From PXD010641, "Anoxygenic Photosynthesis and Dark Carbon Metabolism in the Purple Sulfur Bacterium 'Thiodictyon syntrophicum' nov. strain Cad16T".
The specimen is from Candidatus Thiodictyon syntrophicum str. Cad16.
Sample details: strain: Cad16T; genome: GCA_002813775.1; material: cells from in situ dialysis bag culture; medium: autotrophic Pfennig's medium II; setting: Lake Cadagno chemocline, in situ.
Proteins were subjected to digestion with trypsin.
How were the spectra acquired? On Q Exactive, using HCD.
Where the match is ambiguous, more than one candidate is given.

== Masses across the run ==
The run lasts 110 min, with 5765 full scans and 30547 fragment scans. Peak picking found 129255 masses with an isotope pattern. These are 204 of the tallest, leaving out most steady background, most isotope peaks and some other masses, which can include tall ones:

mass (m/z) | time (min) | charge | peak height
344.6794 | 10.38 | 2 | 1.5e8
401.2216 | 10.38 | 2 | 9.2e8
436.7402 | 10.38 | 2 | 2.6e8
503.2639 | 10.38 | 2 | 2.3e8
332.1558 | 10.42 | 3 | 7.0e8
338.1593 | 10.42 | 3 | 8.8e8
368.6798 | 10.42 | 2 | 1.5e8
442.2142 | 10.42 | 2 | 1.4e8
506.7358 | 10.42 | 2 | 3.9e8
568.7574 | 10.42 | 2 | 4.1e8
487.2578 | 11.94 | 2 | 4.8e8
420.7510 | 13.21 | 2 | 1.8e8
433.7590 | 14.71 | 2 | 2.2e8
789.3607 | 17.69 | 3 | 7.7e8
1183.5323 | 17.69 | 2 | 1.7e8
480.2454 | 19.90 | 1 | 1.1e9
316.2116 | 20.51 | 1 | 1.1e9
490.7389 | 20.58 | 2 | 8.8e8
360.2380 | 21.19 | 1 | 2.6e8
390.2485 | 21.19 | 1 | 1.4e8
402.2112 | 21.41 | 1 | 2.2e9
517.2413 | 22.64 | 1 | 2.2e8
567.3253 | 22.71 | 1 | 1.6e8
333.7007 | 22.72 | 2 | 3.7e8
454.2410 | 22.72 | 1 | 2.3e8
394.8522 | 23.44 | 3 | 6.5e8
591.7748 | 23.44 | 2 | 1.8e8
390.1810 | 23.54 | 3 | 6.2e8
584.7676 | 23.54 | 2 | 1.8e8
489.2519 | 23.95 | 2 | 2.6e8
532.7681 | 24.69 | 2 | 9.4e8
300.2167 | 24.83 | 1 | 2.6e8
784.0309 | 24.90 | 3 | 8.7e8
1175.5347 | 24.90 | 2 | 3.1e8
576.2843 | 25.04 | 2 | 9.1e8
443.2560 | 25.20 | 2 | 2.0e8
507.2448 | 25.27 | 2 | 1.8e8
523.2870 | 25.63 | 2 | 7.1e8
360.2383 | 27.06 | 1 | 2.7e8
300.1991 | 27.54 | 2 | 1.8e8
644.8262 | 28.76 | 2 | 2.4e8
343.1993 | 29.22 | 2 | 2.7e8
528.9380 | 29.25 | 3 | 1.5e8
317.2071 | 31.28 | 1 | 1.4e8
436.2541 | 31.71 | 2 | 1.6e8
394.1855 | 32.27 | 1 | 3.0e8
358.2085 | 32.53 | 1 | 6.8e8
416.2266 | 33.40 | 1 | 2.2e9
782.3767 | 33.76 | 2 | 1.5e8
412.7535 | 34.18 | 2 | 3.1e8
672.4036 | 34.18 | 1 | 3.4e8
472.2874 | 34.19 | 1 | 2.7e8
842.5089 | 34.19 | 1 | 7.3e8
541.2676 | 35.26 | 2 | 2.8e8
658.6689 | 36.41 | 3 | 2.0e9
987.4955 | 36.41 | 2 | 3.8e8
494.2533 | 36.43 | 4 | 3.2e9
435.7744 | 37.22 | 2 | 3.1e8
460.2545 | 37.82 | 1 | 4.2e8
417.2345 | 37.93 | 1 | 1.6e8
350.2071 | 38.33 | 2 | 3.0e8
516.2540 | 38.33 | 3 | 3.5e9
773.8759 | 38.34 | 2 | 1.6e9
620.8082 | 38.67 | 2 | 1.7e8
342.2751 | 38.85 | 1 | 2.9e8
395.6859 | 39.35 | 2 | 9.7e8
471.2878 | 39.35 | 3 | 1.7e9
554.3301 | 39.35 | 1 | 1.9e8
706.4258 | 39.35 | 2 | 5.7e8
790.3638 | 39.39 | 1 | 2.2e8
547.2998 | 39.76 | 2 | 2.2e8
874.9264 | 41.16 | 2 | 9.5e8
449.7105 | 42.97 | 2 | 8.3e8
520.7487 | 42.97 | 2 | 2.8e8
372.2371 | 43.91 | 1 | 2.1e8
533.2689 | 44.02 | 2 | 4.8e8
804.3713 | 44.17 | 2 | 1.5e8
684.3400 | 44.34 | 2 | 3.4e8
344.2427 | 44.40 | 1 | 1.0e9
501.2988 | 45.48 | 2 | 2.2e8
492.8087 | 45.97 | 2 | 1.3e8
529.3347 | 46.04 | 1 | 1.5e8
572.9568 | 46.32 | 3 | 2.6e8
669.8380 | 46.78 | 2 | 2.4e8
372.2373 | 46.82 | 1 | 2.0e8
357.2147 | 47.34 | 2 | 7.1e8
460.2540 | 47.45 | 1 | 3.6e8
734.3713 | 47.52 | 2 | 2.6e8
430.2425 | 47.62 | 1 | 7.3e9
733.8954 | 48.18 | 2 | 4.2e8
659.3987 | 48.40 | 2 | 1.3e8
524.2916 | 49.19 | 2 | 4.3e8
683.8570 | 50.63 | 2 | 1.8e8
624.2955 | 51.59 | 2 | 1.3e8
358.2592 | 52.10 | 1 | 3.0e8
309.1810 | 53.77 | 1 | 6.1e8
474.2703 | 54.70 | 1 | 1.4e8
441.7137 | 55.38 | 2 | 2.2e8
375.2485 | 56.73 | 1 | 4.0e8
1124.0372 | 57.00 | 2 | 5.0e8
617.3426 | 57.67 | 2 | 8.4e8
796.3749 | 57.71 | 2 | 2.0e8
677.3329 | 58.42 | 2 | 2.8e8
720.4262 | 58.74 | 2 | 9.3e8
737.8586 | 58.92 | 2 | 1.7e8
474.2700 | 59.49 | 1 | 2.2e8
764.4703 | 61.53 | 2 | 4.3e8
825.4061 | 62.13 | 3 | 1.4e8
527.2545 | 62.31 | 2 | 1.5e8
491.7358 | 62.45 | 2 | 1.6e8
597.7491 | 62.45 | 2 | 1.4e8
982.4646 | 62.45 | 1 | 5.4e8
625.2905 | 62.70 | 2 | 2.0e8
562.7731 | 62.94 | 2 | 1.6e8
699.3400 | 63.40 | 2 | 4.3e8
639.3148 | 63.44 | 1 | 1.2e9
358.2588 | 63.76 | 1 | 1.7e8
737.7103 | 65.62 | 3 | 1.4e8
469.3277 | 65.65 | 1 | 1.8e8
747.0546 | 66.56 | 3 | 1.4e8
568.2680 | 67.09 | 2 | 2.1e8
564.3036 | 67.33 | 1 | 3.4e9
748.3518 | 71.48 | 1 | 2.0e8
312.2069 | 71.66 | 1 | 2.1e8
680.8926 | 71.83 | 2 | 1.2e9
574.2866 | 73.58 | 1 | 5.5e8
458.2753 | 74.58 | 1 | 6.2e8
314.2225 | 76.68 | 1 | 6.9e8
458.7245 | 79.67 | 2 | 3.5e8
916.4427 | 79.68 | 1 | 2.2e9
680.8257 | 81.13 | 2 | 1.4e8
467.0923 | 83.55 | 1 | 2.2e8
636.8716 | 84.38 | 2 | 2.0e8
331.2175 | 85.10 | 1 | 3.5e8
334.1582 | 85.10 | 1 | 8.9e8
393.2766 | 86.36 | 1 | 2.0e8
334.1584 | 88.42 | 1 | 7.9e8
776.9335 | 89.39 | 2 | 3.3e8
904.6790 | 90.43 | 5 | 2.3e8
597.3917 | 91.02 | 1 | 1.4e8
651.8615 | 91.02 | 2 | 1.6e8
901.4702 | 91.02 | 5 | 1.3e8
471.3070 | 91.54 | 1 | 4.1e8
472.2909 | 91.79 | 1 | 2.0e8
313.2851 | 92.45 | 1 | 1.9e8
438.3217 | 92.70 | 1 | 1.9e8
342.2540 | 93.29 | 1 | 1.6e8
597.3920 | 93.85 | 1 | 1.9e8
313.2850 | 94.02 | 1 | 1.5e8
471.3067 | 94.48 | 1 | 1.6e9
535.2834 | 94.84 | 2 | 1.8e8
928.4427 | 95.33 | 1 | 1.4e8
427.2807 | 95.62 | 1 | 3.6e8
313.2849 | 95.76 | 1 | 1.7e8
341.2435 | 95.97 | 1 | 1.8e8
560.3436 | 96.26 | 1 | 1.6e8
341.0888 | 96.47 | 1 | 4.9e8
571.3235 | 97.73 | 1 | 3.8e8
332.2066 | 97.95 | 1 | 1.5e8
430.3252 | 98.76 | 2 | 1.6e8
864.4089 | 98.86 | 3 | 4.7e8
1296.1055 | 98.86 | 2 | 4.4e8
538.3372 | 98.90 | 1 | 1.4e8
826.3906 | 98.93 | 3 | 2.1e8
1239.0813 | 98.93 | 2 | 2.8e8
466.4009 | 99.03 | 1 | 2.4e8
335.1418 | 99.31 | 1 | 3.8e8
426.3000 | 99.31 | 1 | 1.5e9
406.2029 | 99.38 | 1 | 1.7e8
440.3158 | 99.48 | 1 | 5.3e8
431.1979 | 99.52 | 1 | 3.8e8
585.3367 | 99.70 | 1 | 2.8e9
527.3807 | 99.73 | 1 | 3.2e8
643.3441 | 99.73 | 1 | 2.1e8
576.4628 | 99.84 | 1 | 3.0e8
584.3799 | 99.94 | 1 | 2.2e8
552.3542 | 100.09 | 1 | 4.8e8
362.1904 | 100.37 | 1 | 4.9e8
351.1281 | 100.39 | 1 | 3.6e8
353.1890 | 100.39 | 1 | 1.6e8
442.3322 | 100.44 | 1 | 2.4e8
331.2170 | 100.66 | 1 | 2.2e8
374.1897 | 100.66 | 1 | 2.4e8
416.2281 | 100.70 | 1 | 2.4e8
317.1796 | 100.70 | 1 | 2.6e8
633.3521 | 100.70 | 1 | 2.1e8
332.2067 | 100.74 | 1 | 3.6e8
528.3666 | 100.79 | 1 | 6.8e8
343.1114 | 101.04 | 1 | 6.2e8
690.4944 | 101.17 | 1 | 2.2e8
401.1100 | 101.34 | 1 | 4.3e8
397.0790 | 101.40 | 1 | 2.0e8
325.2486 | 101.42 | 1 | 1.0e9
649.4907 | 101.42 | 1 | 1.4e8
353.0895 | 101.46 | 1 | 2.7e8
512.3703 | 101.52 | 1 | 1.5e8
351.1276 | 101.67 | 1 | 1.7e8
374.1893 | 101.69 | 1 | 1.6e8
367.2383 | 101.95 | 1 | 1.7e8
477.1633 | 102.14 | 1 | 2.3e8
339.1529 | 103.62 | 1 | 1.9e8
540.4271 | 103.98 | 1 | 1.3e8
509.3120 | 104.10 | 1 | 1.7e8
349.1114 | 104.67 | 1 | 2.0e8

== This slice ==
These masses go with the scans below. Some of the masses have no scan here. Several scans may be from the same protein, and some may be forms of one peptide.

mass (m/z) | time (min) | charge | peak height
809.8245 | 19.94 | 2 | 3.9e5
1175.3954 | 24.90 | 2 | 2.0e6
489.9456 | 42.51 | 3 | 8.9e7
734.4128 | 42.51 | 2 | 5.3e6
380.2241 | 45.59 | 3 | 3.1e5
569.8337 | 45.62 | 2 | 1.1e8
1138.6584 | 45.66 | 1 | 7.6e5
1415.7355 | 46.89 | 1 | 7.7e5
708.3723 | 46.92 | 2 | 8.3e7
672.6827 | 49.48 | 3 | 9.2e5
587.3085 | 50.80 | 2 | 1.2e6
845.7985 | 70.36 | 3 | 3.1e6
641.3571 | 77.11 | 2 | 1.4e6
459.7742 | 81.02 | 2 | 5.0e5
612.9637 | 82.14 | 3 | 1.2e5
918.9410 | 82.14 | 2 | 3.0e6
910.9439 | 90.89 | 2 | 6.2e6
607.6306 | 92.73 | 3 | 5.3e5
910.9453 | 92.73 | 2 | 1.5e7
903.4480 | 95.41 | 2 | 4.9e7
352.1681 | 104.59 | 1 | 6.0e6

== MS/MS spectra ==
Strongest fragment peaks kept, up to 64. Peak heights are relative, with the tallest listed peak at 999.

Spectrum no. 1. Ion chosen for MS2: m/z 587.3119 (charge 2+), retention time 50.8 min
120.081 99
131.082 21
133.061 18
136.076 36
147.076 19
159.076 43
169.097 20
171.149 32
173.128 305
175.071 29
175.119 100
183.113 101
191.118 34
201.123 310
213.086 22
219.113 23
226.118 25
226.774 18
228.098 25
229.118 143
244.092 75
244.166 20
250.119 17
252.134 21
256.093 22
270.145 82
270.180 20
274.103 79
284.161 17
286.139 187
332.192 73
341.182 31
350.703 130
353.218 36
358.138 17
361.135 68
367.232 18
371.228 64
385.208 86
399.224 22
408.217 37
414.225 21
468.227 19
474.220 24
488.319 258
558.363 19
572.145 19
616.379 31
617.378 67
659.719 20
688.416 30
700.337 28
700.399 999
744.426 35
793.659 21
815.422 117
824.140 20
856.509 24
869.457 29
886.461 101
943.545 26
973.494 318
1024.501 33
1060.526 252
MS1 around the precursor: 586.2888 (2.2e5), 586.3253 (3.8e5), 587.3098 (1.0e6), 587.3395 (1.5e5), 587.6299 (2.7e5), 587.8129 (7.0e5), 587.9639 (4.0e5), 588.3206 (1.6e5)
Annotated peaks:
* 175.12 = y1
* 488.32 = y4
* 700.40 = y6
* 350.70 = y6 2+
* 815.42 = y7
* 408.22 = y7 2+
* 886.46 = y8
* 973.49 = y9
* 1060.53 = y10
* 201.12 = b2
* 474.22 = b5
* 183.11 = b2-H2O
* 270.15 = b3-H2O
* 341.18 = b4-H2O
* 173.13 = a2
* 131.08 = int. SA-CO
* 147.08 = int. SS-CO
* 159.08 = int. SA
* 175.07 = int. SS
* 213.09 = int. DP
* 256.09 = int. SAD-H2O
* 274.10 = int. SAD
* 361.14 = int. SSAD
Leading candidate: ISSADPDSLLR
P(correct): 0.99
Other contenders: none close

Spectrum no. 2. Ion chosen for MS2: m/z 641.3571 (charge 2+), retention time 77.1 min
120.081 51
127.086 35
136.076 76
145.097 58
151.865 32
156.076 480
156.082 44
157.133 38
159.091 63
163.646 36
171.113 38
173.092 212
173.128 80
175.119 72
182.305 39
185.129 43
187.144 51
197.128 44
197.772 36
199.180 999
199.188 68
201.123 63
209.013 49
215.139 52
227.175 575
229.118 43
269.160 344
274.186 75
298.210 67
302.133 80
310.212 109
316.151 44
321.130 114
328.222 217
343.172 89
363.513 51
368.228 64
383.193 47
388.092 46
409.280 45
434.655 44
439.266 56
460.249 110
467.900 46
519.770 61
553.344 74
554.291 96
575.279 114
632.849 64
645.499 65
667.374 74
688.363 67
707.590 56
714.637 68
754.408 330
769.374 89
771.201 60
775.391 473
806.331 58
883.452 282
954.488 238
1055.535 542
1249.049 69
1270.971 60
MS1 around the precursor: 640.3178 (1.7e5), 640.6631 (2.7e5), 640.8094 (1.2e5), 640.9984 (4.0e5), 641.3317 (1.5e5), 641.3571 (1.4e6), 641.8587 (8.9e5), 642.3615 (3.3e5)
Annotated peaks:
* 156.08 = y1
* 269.16 = y2
* 368.23 = y3
* 439.27 = y4
* 554.29 = y5
* 667.37 = y6
* 754.41 = y7
* 883.45 = y8
* 954.49 = y9
* 1055.54 = y10
* 227.18 = b2
* 328.22 = b3
* 310.21 = b3-H2O
* 199.18 = a2
* 145.10 = int. TA-CO
* 171.11 = int. AV
* 173.09 = int. TA
* 173.13 = int. SL-CO
* 187.14 = int. LT-CO
* 197.13 = int. LT-H2O
* 201.12 = int. SL
* 215.14 = int. LT
* 229.12 = int. LD
* 302.13 = int. TAE
* 316.15 = int. SLD
Leading candidate: ILTAESLDAVLH
P(correct): 0.99
Other contenders: none close

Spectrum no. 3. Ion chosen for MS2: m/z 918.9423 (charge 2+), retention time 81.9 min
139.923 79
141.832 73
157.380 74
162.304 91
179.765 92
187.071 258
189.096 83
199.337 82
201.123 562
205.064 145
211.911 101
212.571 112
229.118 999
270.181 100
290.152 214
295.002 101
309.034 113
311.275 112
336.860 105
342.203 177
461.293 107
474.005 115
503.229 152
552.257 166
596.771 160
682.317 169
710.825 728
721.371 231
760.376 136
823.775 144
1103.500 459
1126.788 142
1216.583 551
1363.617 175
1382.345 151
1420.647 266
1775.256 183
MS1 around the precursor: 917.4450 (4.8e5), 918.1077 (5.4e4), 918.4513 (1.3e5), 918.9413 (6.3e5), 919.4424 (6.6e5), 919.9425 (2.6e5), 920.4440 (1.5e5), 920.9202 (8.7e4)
Annotated peaks:
* 229.12 = b2
* 342.20 = b3
* 1103.50 = b9
* 552.26 = b9 2+
* 1216.58 = b10
* 1363.62 = b11
* 682.32 = b11 2+
* 1420.65 = b12
* 710.83 = b12 2+
* 187.07 = y2-H2O
* 201.12 = a2
* 205.06 = int. M(+15.99)G
* 270.18 = int. GIV
Leading candidate: DLLVM(+15.99)REDDIM(+15.99)GIVEG
P(correct): 0.90
Other contenders: none close

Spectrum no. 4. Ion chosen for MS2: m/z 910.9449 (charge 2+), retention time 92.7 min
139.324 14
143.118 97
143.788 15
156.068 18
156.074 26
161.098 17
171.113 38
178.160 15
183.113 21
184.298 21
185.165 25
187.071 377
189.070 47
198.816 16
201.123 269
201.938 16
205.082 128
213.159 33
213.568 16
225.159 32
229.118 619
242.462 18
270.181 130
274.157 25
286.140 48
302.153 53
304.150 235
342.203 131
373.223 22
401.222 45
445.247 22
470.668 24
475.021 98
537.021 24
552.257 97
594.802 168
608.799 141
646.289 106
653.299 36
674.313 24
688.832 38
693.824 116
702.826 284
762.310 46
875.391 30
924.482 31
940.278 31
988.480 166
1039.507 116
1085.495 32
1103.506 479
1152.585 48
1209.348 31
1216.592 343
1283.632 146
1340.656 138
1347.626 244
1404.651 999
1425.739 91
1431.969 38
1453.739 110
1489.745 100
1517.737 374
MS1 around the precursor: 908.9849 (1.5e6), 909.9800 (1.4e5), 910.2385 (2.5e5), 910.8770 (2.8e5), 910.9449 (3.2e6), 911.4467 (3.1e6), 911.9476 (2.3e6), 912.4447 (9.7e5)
Relative to scan 3, this peptide measures about 15.99 Da lighter. Shared peaks include that scan's b2, b3, b9, b9 2+ and b10. Shifted by that mass, divided by the ion's charge: scan 3's b11 to 1347.63, b11 2+ to 674.31, b12 to 1404.65, b12 2+ to 702.83.
Annotated peaks:
* 205.08 = y2
* 304.15 = y3
* 229.12 = b2
* 342.20 = b3
* 988.48 = b8
* 1103.51 = b9
* 552.26 = b9 2+
* 1216.59 = b10
* 608.80 = b10 2+
* 1347.63 = b11
* 674.31 = b11 2+
* 1404.65 = b12
* 702.83 = b12 2+
* 1517.74 = b13
* 187.07 = y2-H2O
* 286.14 = y3-H2O
* 924.48 = b8-CH4SO
* 1039.51 = b9-CH4SO
* 1085.50 = b9-H2O
* 1152.59 = b10-CH4SO
* 1283.63 = b11-CH4SO
* 1340.66 = b12-CH4SO
* 693.82 = b12-H2O 2+
* 1453.74 = b13-CH4SO
* 201.12 = a2
* 1489.75 = a13
* 143.12 = int. GI-CO
* 171.11 = int. GI
* 185.17 = int. LV-CO
* 189.07 = int. MG
* 213.16 = int. LV
* 270.18 = int. GIV
* 302.15 = int. IMG
* 401.22 = int. MGIV
Leading candidate: DLLVM(+15.99)REDDIMGIVEG
P(correct): 0.99
Other contenders: none close

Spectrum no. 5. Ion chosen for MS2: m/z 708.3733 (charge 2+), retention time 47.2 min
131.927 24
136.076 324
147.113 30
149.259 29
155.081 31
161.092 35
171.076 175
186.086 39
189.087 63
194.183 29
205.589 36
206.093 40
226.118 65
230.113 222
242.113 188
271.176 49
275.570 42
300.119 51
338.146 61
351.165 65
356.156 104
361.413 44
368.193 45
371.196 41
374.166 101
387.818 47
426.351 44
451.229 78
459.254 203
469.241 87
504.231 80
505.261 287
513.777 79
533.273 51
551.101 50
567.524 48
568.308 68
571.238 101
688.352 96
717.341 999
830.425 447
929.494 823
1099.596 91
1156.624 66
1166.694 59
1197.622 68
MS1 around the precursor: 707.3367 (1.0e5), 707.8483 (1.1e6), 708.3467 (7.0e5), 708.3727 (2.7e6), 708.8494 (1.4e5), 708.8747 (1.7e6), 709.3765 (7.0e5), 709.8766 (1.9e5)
Annotated peaks:
* 147.11 = y1
* 505.26 = y5
* 717.34 = y7
* 830.43 = y8
* 929.49 = y9
* 1099.60 = y11
* 1156.62 = y12
* 189.09 = b2
* 374.17 = b5
* 171.08 = b2-H2O
* 242.11 = b3-H2O
* 356.16 = b5-H2O
* 469.24 = b6-H2O
* 568.31 = b7-H2O
* 161.09 = a2
* 186.09 = int. AGG
* 230.11 = int. SAA
* 300.12 = int. PDS
* 571.24 = int. PDSAAE
Leading candidate: TSAGGIVIPDSAAEK
P(correct): 0.99
Other contenders: none close

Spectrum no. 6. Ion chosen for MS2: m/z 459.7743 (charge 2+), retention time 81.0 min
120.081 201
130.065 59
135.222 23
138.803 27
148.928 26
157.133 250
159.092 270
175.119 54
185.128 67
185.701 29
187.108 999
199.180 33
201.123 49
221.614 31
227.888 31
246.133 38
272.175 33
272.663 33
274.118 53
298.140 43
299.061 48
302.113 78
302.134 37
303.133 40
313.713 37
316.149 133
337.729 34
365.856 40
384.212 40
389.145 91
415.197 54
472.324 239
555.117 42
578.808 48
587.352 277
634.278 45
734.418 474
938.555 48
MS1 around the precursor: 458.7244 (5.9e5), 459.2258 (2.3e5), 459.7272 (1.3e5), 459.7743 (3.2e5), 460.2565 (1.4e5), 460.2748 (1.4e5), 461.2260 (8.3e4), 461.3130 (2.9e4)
Annotated peaks:
* 175.12 = y1
* 472.32 = y4
* 587.35 = y5
* 734.42 = y6
* 185.13 = b2
* 157.13 = a2
* 120.08 = imm F
Leading candidate: ALFDALLR
P(correct): 0.80
Other contenders: none close

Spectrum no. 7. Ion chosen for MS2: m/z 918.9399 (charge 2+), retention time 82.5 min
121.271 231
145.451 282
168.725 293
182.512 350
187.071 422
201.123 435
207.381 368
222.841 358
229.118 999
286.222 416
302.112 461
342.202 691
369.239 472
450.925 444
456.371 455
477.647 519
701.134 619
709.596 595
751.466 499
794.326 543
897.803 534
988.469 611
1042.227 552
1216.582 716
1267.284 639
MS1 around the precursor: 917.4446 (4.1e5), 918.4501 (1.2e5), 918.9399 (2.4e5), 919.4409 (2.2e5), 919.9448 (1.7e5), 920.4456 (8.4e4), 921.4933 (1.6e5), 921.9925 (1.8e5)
Same precursor as scan 3. The peaks in common include scan 3's b2, b3 and b10.
Annotated peaks:
* 229.12 = b2
* 342.20 = b3
* 988.47 = b8
* 1216.58 = b10
* 187.07 = y2-H2O
* 201.12 = a2
Leading candidate: DLLVM(+15.99)REDDIM(+15.99)GIVEG
P(correct): 0.90
Other contenders: none close

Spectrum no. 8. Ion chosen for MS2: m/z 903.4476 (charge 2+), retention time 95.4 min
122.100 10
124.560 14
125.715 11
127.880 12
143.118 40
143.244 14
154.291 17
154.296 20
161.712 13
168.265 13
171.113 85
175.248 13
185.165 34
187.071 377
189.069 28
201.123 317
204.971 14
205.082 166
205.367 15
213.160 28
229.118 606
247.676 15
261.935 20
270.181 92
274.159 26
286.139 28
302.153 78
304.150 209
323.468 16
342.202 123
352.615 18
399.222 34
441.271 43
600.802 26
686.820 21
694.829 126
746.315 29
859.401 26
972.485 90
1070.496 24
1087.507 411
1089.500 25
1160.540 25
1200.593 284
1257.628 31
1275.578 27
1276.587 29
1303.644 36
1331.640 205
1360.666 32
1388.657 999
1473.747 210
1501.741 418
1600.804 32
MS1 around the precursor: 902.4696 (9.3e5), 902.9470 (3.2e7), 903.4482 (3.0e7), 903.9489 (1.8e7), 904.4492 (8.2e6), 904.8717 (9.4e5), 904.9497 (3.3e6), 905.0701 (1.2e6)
Annotated peaks:
* 205.08 = y2
* 304.15 = y3
* 229.12 = b2
* 342.20 = b3
* 441.27 = b4
* 972.49 = b8
* 1087.51 = b9
* 1200.59 = b10
* 600.80 = b10 2+
* 1331.64 = b11
* 1388.66 = b12
* 694.83 = b12 2+
* 1501.74 = b13
* 1600.80 = b14
* 187.07 = y2-H2O
* 286.14 = y3-H2O
* 399.22 = y4-H2O
* 201.12 = a2
* 1303.64 = a11
* 1360.67 = a12
* 1473.75 = a13
* 143.12 = int. GI-CO
* 171.11 = int. GI
* 185.17 = int. LV-CO
* 189.07 = int. MG
* 213.16 = int. LV
* 270.18 = int. GIV
* 302.15 = int. IMG
Leading candidate: DLLVMREDDIMGIVEG isolated at M+1
P(correct): 0.99
Other contenders: none close

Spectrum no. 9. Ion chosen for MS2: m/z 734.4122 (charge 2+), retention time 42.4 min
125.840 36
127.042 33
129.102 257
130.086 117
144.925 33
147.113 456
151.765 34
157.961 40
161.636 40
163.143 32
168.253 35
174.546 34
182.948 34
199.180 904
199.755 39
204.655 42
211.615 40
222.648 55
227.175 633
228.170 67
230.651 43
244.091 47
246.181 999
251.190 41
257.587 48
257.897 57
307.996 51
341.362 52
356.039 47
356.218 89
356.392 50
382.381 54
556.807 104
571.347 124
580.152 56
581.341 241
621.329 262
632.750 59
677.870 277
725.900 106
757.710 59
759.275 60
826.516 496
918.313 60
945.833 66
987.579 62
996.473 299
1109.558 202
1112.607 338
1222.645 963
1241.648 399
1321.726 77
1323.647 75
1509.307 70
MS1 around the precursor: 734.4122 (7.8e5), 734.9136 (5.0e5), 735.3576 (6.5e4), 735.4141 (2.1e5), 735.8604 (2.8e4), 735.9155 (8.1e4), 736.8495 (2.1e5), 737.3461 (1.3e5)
Annotated peaks:
* 147.11 = y1
* 246.18 = y2
* 571.35 = y5
* 826.52 = y7
* 1112.61 = y10
* 556.81 = y10 2+
* 1241.65 = y11
* 621.33 = y11 2+
* 677.87 = y12 2+
* 227.18 = b2
* 356.22 = b3
* 1222.65 = b11
* 129.10 = y1-H2O
* 130.09 = y1-NH3
* 228.17 = y2-H2O
* 199.18 = a2
* 725.90 = precursor-NH3 2+
* 244.09 = int. EN
Leading candidate: ILENGDVRPLDVK
P(correct): 0.99
Other contenders: none close

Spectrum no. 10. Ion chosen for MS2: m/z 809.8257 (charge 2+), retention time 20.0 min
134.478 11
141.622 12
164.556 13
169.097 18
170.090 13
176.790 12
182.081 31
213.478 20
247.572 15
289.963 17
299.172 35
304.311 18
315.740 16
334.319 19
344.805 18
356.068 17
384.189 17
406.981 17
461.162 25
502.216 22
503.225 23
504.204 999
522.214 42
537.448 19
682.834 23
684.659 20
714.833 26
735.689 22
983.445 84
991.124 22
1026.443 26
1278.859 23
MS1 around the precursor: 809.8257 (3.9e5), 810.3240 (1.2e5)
Annotated peaks: no assignments
Leading candidate: no reliable match

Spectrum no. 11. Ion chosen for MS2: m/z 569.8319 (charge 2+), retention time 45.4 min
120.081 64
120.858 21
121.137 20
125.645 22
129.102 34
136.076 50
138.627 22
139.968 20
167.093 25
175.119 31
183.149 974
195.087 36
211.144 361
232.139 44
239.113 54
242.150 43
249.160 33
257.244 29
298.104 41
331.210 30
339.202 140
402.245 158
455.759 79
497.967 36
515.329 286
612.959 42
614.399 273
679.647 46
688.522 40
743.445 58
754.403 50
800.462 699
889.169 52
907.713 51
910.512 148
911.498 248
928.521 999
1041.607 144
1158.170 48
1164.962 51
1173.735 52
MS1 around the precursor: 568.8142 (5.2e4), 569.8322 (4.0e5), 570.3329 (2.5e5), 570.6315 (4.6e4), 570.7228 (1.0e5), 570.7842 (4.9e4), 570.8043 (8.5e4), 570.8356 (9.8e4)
Annotated peaks:
* 175.12 = y1
* 232.14 = y2
* 331.21 = y3
* 402.25 = y4
* 515.33 = y5
* 614.40 = y6
* 743.45 = y7
* 800.46 = y8
* 928.52 = y9
* 1041.61 = y10
* 211.14 = b2
* 339.20 = b3
* 910.51 = y9-H2O
* 911.50 = y9-NH3
* 455.76 = y9-H2O 2+
* 183.15 = a2
* 242.15 = int. IQ
Leading candidate: PIQGEVLAVGR
P(correct): 0.99
Other contenders: none close

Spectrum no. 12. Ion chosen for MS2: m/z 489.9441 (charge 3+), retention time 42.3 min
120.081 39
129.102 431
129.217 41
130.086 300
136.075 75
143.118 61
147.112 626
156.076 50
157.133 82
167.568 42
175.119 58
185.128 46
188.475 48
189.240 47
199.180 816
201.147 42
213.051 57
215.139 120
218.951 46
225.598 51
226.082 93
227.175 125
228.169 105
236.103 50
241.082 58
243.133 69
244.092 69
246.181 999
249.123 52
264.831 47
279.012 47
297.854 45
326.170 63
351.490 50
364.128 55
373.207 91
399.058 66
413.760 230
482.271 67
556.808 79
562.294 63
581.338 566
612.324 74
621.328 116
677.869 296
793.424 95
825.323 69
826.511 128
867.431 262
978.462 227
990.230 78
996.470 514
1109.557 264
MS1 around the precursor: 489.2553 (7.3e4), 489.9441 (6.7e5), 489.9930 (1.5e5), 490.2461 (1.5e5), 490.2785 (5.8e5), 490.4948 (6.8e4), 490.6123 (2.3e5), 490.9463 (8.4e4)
The same neutral mass as scan 9, at another charge and at about the same time. Recurring here: that scan's b2, y1, y2, y7, y10 2+, y11 2+ and y12 2+.
Annotated peaks:
* 147.11 = y1
* 246.18 = y2
* 826.51 = y7
* 413.76 = y7 2+
* 556.81 = y10 2+
* 621.33 = y11 2+
* 677.87 = y12 2+
* 227.18 = b2
* 129.10 = y1-H2O
* 130.09 = y1-NH3
* 228.17 = y2-H2O
* 612.32 = y11-H2O 2+
* 199.18 = a2
* 215.14 = int. LE-CO
* 226.08 = int. EN-H2O
* 243.13 = int. LE
* 244.09 = int. EN
* 326.17 = int. PLD
* 482.27 = int. RPLD
Leading candidate: ILENGDVRPLDVK
P(correct): 0.99
Other contenders: none close

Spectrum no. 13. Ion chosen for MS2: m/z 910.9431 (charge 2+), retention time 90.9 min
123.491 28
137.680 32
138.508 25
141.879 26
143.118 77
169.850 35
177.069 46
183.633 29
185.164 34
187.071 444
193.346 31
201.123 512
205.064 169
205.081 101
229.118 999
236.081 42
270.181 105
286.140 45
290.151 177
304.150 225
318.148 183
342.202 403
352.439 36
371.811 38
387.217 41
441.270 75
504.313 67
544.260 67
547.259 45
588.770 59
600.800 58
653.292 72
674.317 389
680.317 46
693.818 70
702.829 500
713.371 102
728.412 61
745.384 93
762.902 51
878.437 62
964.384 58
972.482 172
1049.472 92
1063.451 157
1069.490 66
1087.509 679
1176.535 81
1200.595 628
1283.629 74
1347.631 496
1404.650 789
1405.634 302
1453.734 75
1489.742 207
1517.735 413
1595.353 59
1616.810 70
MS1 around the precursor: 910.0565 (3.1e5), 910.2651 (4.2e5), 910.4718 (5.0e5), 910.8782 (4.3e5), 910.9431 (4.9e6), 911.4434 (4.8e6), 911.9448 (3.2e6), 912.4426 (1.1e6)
The same precursor as scan 4, but 2 min earlier. A modification may sit on another residue here, which would move the fragments between the two sites. Recurring here: scan 4's b3, b11, b11 2+, b12, b12 2+, b13, y2 and y3.
Annotated peaks:
* 205.08 = y2
* 304.15 = y3
* 229.12 = b2
* 342.20 = b3
* 441.27 = b4
* 728.41 = b6
* 972.48 = b8
* 1087.51 = b9
* 544.26 = b9 2+
* 1200.60 = b10
* 600.80 = b10 2+
* 1347.63 = b11
* 674.32 = b11 2+
* 1404.65 = b12
* 702.83 = b12 2+
* 1517.74 = b13
* 1616.81 = b14
* 187.07 = y2-H2O
* 286.14 = y3-H2O
* 1069.49 = b9-H2O
* 1283.63 = b11-CH4SO
* 693.82 = b12-H2O 2+
* 1453.73 = b13-CH4SO
* 201.12 = a2
* 1489.74 = a13
* 177.07 = int. M(+15.99)G-CO
* 205.06 = int. M(+15.99)G
* 270.18 = int. GIV
* 318.15 = int. IM(+15.99)G
* 387.22 = int. VMR
Leading candidate: DLLVMREDDIM(+15.99)GIVEG
P(correct): 0.99
Other contenders: none close

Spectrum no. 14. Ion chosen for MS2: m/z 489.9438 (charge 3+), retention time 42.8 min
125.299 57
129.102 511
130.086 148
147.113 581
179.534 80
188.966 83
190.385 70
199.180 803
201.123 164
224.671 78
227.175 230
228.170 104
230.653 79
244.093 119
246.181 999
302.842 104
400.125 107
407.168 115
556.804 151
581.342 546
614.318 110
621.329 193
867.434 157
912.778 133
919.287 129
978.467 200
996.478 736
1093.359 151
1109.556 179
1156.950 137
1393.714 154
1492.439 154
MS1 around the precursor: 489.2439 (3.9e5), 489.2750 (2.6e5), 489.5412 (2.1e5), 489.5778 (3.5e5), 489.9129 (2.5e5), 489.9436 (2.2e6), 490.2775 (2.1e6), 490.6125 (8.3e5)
The same neutral mass as scan 9, in a different charge state and at about the same time. Recurring here: scan 9's b2, y1, y2, y10 2+ and y11 2+.
Annotated peaks:
* 147.11 = y1
* 246.18 = y2
* 556.80 = y10 2+
* 621.33 = y11 2+
* 227.18 = b2
* 129.10 = y1-H2O
* 130.09 = y1-NH3
* 228.17 = y2-H2O
* 199.18 = a2
* 244.09 = int. EN
Leading candidate: ILENGDVRPLDVK
P(correct): 0.90
Other contenders: none close

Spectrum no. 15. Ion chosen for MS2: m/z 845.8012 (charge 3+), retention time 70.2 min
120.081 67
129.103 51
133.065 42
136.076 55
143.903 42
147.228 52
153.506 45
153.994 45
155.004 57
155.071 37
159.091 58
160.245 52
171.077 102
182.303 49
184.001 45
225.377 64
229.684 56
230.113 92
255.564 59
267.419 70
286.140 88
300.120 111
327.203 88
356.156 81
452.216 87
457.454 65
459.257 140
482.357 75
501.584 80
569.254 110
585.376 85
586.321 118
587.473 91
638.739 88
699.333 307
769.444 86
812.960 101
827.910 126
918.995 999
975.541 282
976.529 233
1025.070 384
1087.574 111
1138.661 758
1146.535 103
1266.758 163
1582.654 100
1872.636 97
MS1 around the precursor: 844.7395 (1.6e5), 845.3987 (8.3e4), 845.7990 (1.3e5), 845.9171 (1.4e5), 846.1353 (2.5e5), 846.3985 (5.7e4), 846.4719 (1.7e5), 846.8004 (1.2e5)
Annotated peaks:
* 1138.66 = y11
* 1266.76 = y12
* 769.44 = y15 2+
* 812.96 = y16 2+
* 919.00 = y18 2+
* 975.54 = y19 2+
* 1025.07 = y20 2+
* 586.32 = b7
* 171.08 = b2-H2O
* 356.16 = b5-H2O
* 230.11 = int. SAA
* 286.14 = int. GEV
* 300.12 = int. PDS
* 327.20 = int. GGIV
Leading candidate: TSAGGIVIPDSAAEKPIQGEVLAVGR
P(correct): 0.90
Other contenders: none close

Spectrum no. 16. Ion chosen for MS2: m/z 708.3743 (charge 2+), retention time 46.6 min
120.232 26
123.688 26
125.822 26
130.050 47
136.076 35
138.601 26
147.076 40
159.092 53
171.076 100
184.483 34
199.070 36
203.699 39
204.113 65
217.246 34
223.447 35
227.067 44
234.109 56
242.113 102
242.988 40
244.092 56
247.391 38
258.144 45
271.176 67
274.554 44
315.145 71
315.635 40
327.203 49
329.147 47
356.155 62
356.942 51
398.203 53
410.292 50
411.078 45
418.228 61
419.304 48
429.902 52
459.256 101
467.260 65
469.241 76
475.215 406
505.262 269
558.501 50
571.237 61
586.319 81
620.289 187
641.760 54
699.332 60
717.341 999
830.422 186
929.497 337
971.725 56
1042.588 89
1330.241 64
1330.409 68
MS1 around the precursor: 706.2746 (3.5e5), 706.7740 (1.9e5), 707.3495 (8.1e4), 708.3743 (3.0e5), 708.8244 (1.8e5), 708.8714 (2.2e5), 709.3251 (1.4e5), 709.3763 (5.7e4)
The same precursor as scan 5. Shared peaks include that scan's y5, y7, y8 and y9.
Annotated peaks:
* 418.23 = y4
* 505.26 = y5
* 620.29 = y6
* 717.34 = y7
* 830.42 = y8
* 929.50 = y9
* 1042.59 = y10
* 586.32 = b7
* 258.14 = y2-H2O
* 699.33 = y7-H2O
* 171.08 = b2-H2O
* 242.11 = b3-H2O
* 356.16 = b5-H2O
* 469.24 = b6-H2O
* 327.20 = int. GGIV
* 571.24 = int. PDSAAE
Leading candidate: TSAGGIVIPDSAAEK
P(correct): 0.99
Other contenders: none close

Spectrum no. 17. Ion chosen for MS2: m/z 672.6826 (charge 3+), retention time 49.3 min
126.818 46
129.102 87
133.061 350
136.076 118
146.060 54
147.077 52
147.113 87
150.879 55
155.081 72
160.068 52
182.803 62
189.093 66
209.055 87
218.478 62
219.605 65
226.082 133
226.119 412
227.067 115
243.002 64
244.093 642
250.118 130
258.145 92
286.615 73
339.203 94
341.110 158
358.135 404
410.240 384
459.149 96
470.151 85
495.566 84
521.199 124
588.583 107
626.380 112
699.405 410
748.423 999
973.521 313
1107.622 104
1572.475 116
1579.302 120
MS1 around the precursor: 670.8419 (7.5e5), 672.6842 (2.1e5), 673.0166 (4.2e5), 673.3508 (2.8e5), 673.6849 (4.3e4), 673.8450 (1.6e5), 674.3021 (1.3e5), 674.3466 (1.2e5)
Annotated peaks: no assignments
Leading candidate: not identified

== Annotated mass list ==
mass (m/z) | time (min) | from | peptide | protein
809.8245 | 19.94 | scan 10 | not assigned | -
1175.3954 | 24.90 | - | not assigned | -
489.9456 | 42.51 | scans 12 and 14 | ILENGDVRPLDVK | groES
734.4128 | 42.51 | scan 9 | ILENGDVRPLDVK | groES
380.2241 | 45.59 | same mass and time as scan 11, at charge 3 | PIQGEVLAVGR | groES
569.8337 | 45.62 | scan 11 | PIQGEVLAVGR | groES
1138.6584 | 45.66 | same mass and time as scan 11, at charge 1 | PIQGEVLAVGR | groES
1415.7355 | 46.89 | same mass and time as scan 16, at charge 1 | TSAGGIVIPDSAAEK | groES
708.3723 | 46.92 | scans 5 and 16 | TSAGGIVIPDSAAEK | groES
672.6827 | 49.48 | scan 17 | not assigned | -
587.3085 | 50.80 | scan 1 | ISSADPDSLLR | Transposase (putative) YhgA-like domain-containing protein (A0A2K8UFH6)
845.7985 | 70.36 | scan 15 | TSAGGIVIPDSAAEKPIQGEVLAVGR | groES
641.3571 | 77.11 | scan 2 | ILTAESLDAVLH | Transposase (putative) YhgA-like domain-containing protein (A0A2K8UFH6)
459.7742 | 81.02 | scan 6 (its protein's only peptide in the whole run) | ALFDALLR (uncertain) | Molecular chaperone DnaJ (A0A2K8UD11), if the peptide is right (rests on one peptide)
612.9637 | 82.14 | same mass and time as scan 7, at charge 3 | DLLVM(+15.99)REDDIM(+15.99)GIVEG | groES
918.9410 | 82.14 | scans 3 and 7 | DLLVM(+15.99)REDDIM(+15.99)GIVEG | groES
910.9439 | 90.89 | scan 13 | DLLVMREDDIM(+15.99)GIVEG | groES
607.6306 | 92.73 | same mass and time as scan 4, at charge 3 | DLLVM(+15.99)REDDIMGIVEG | groES
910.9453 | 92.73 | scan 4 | DLLVM(+15.99)REDDIMGIVEG | groES
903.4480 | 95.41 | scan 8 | DLLVMREDDIMGIVEG isolated at M+1 | groES
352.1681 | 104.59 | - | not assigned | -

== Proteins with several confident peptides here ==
- Scans 1 and 2: 2 peptides of Transposase (putative) YhgA-like domain-containing protein (THSYN_27545, A0A2K8UFH6, Candidatus Thiodictyon). These scans cover residues 289-299 and 304-315 of its 315 residues.
- Scans 3, 4, 5, 7, 8, 9, 11, 12, 13, 14, 15 and 16: 5 peptides of Co-chaperonin GroES (groES, A0A2K8U4N1, Candidatus Thiodictyon). These scans cover residues 20-45, 48-60 and 81-96 of its 96 residues.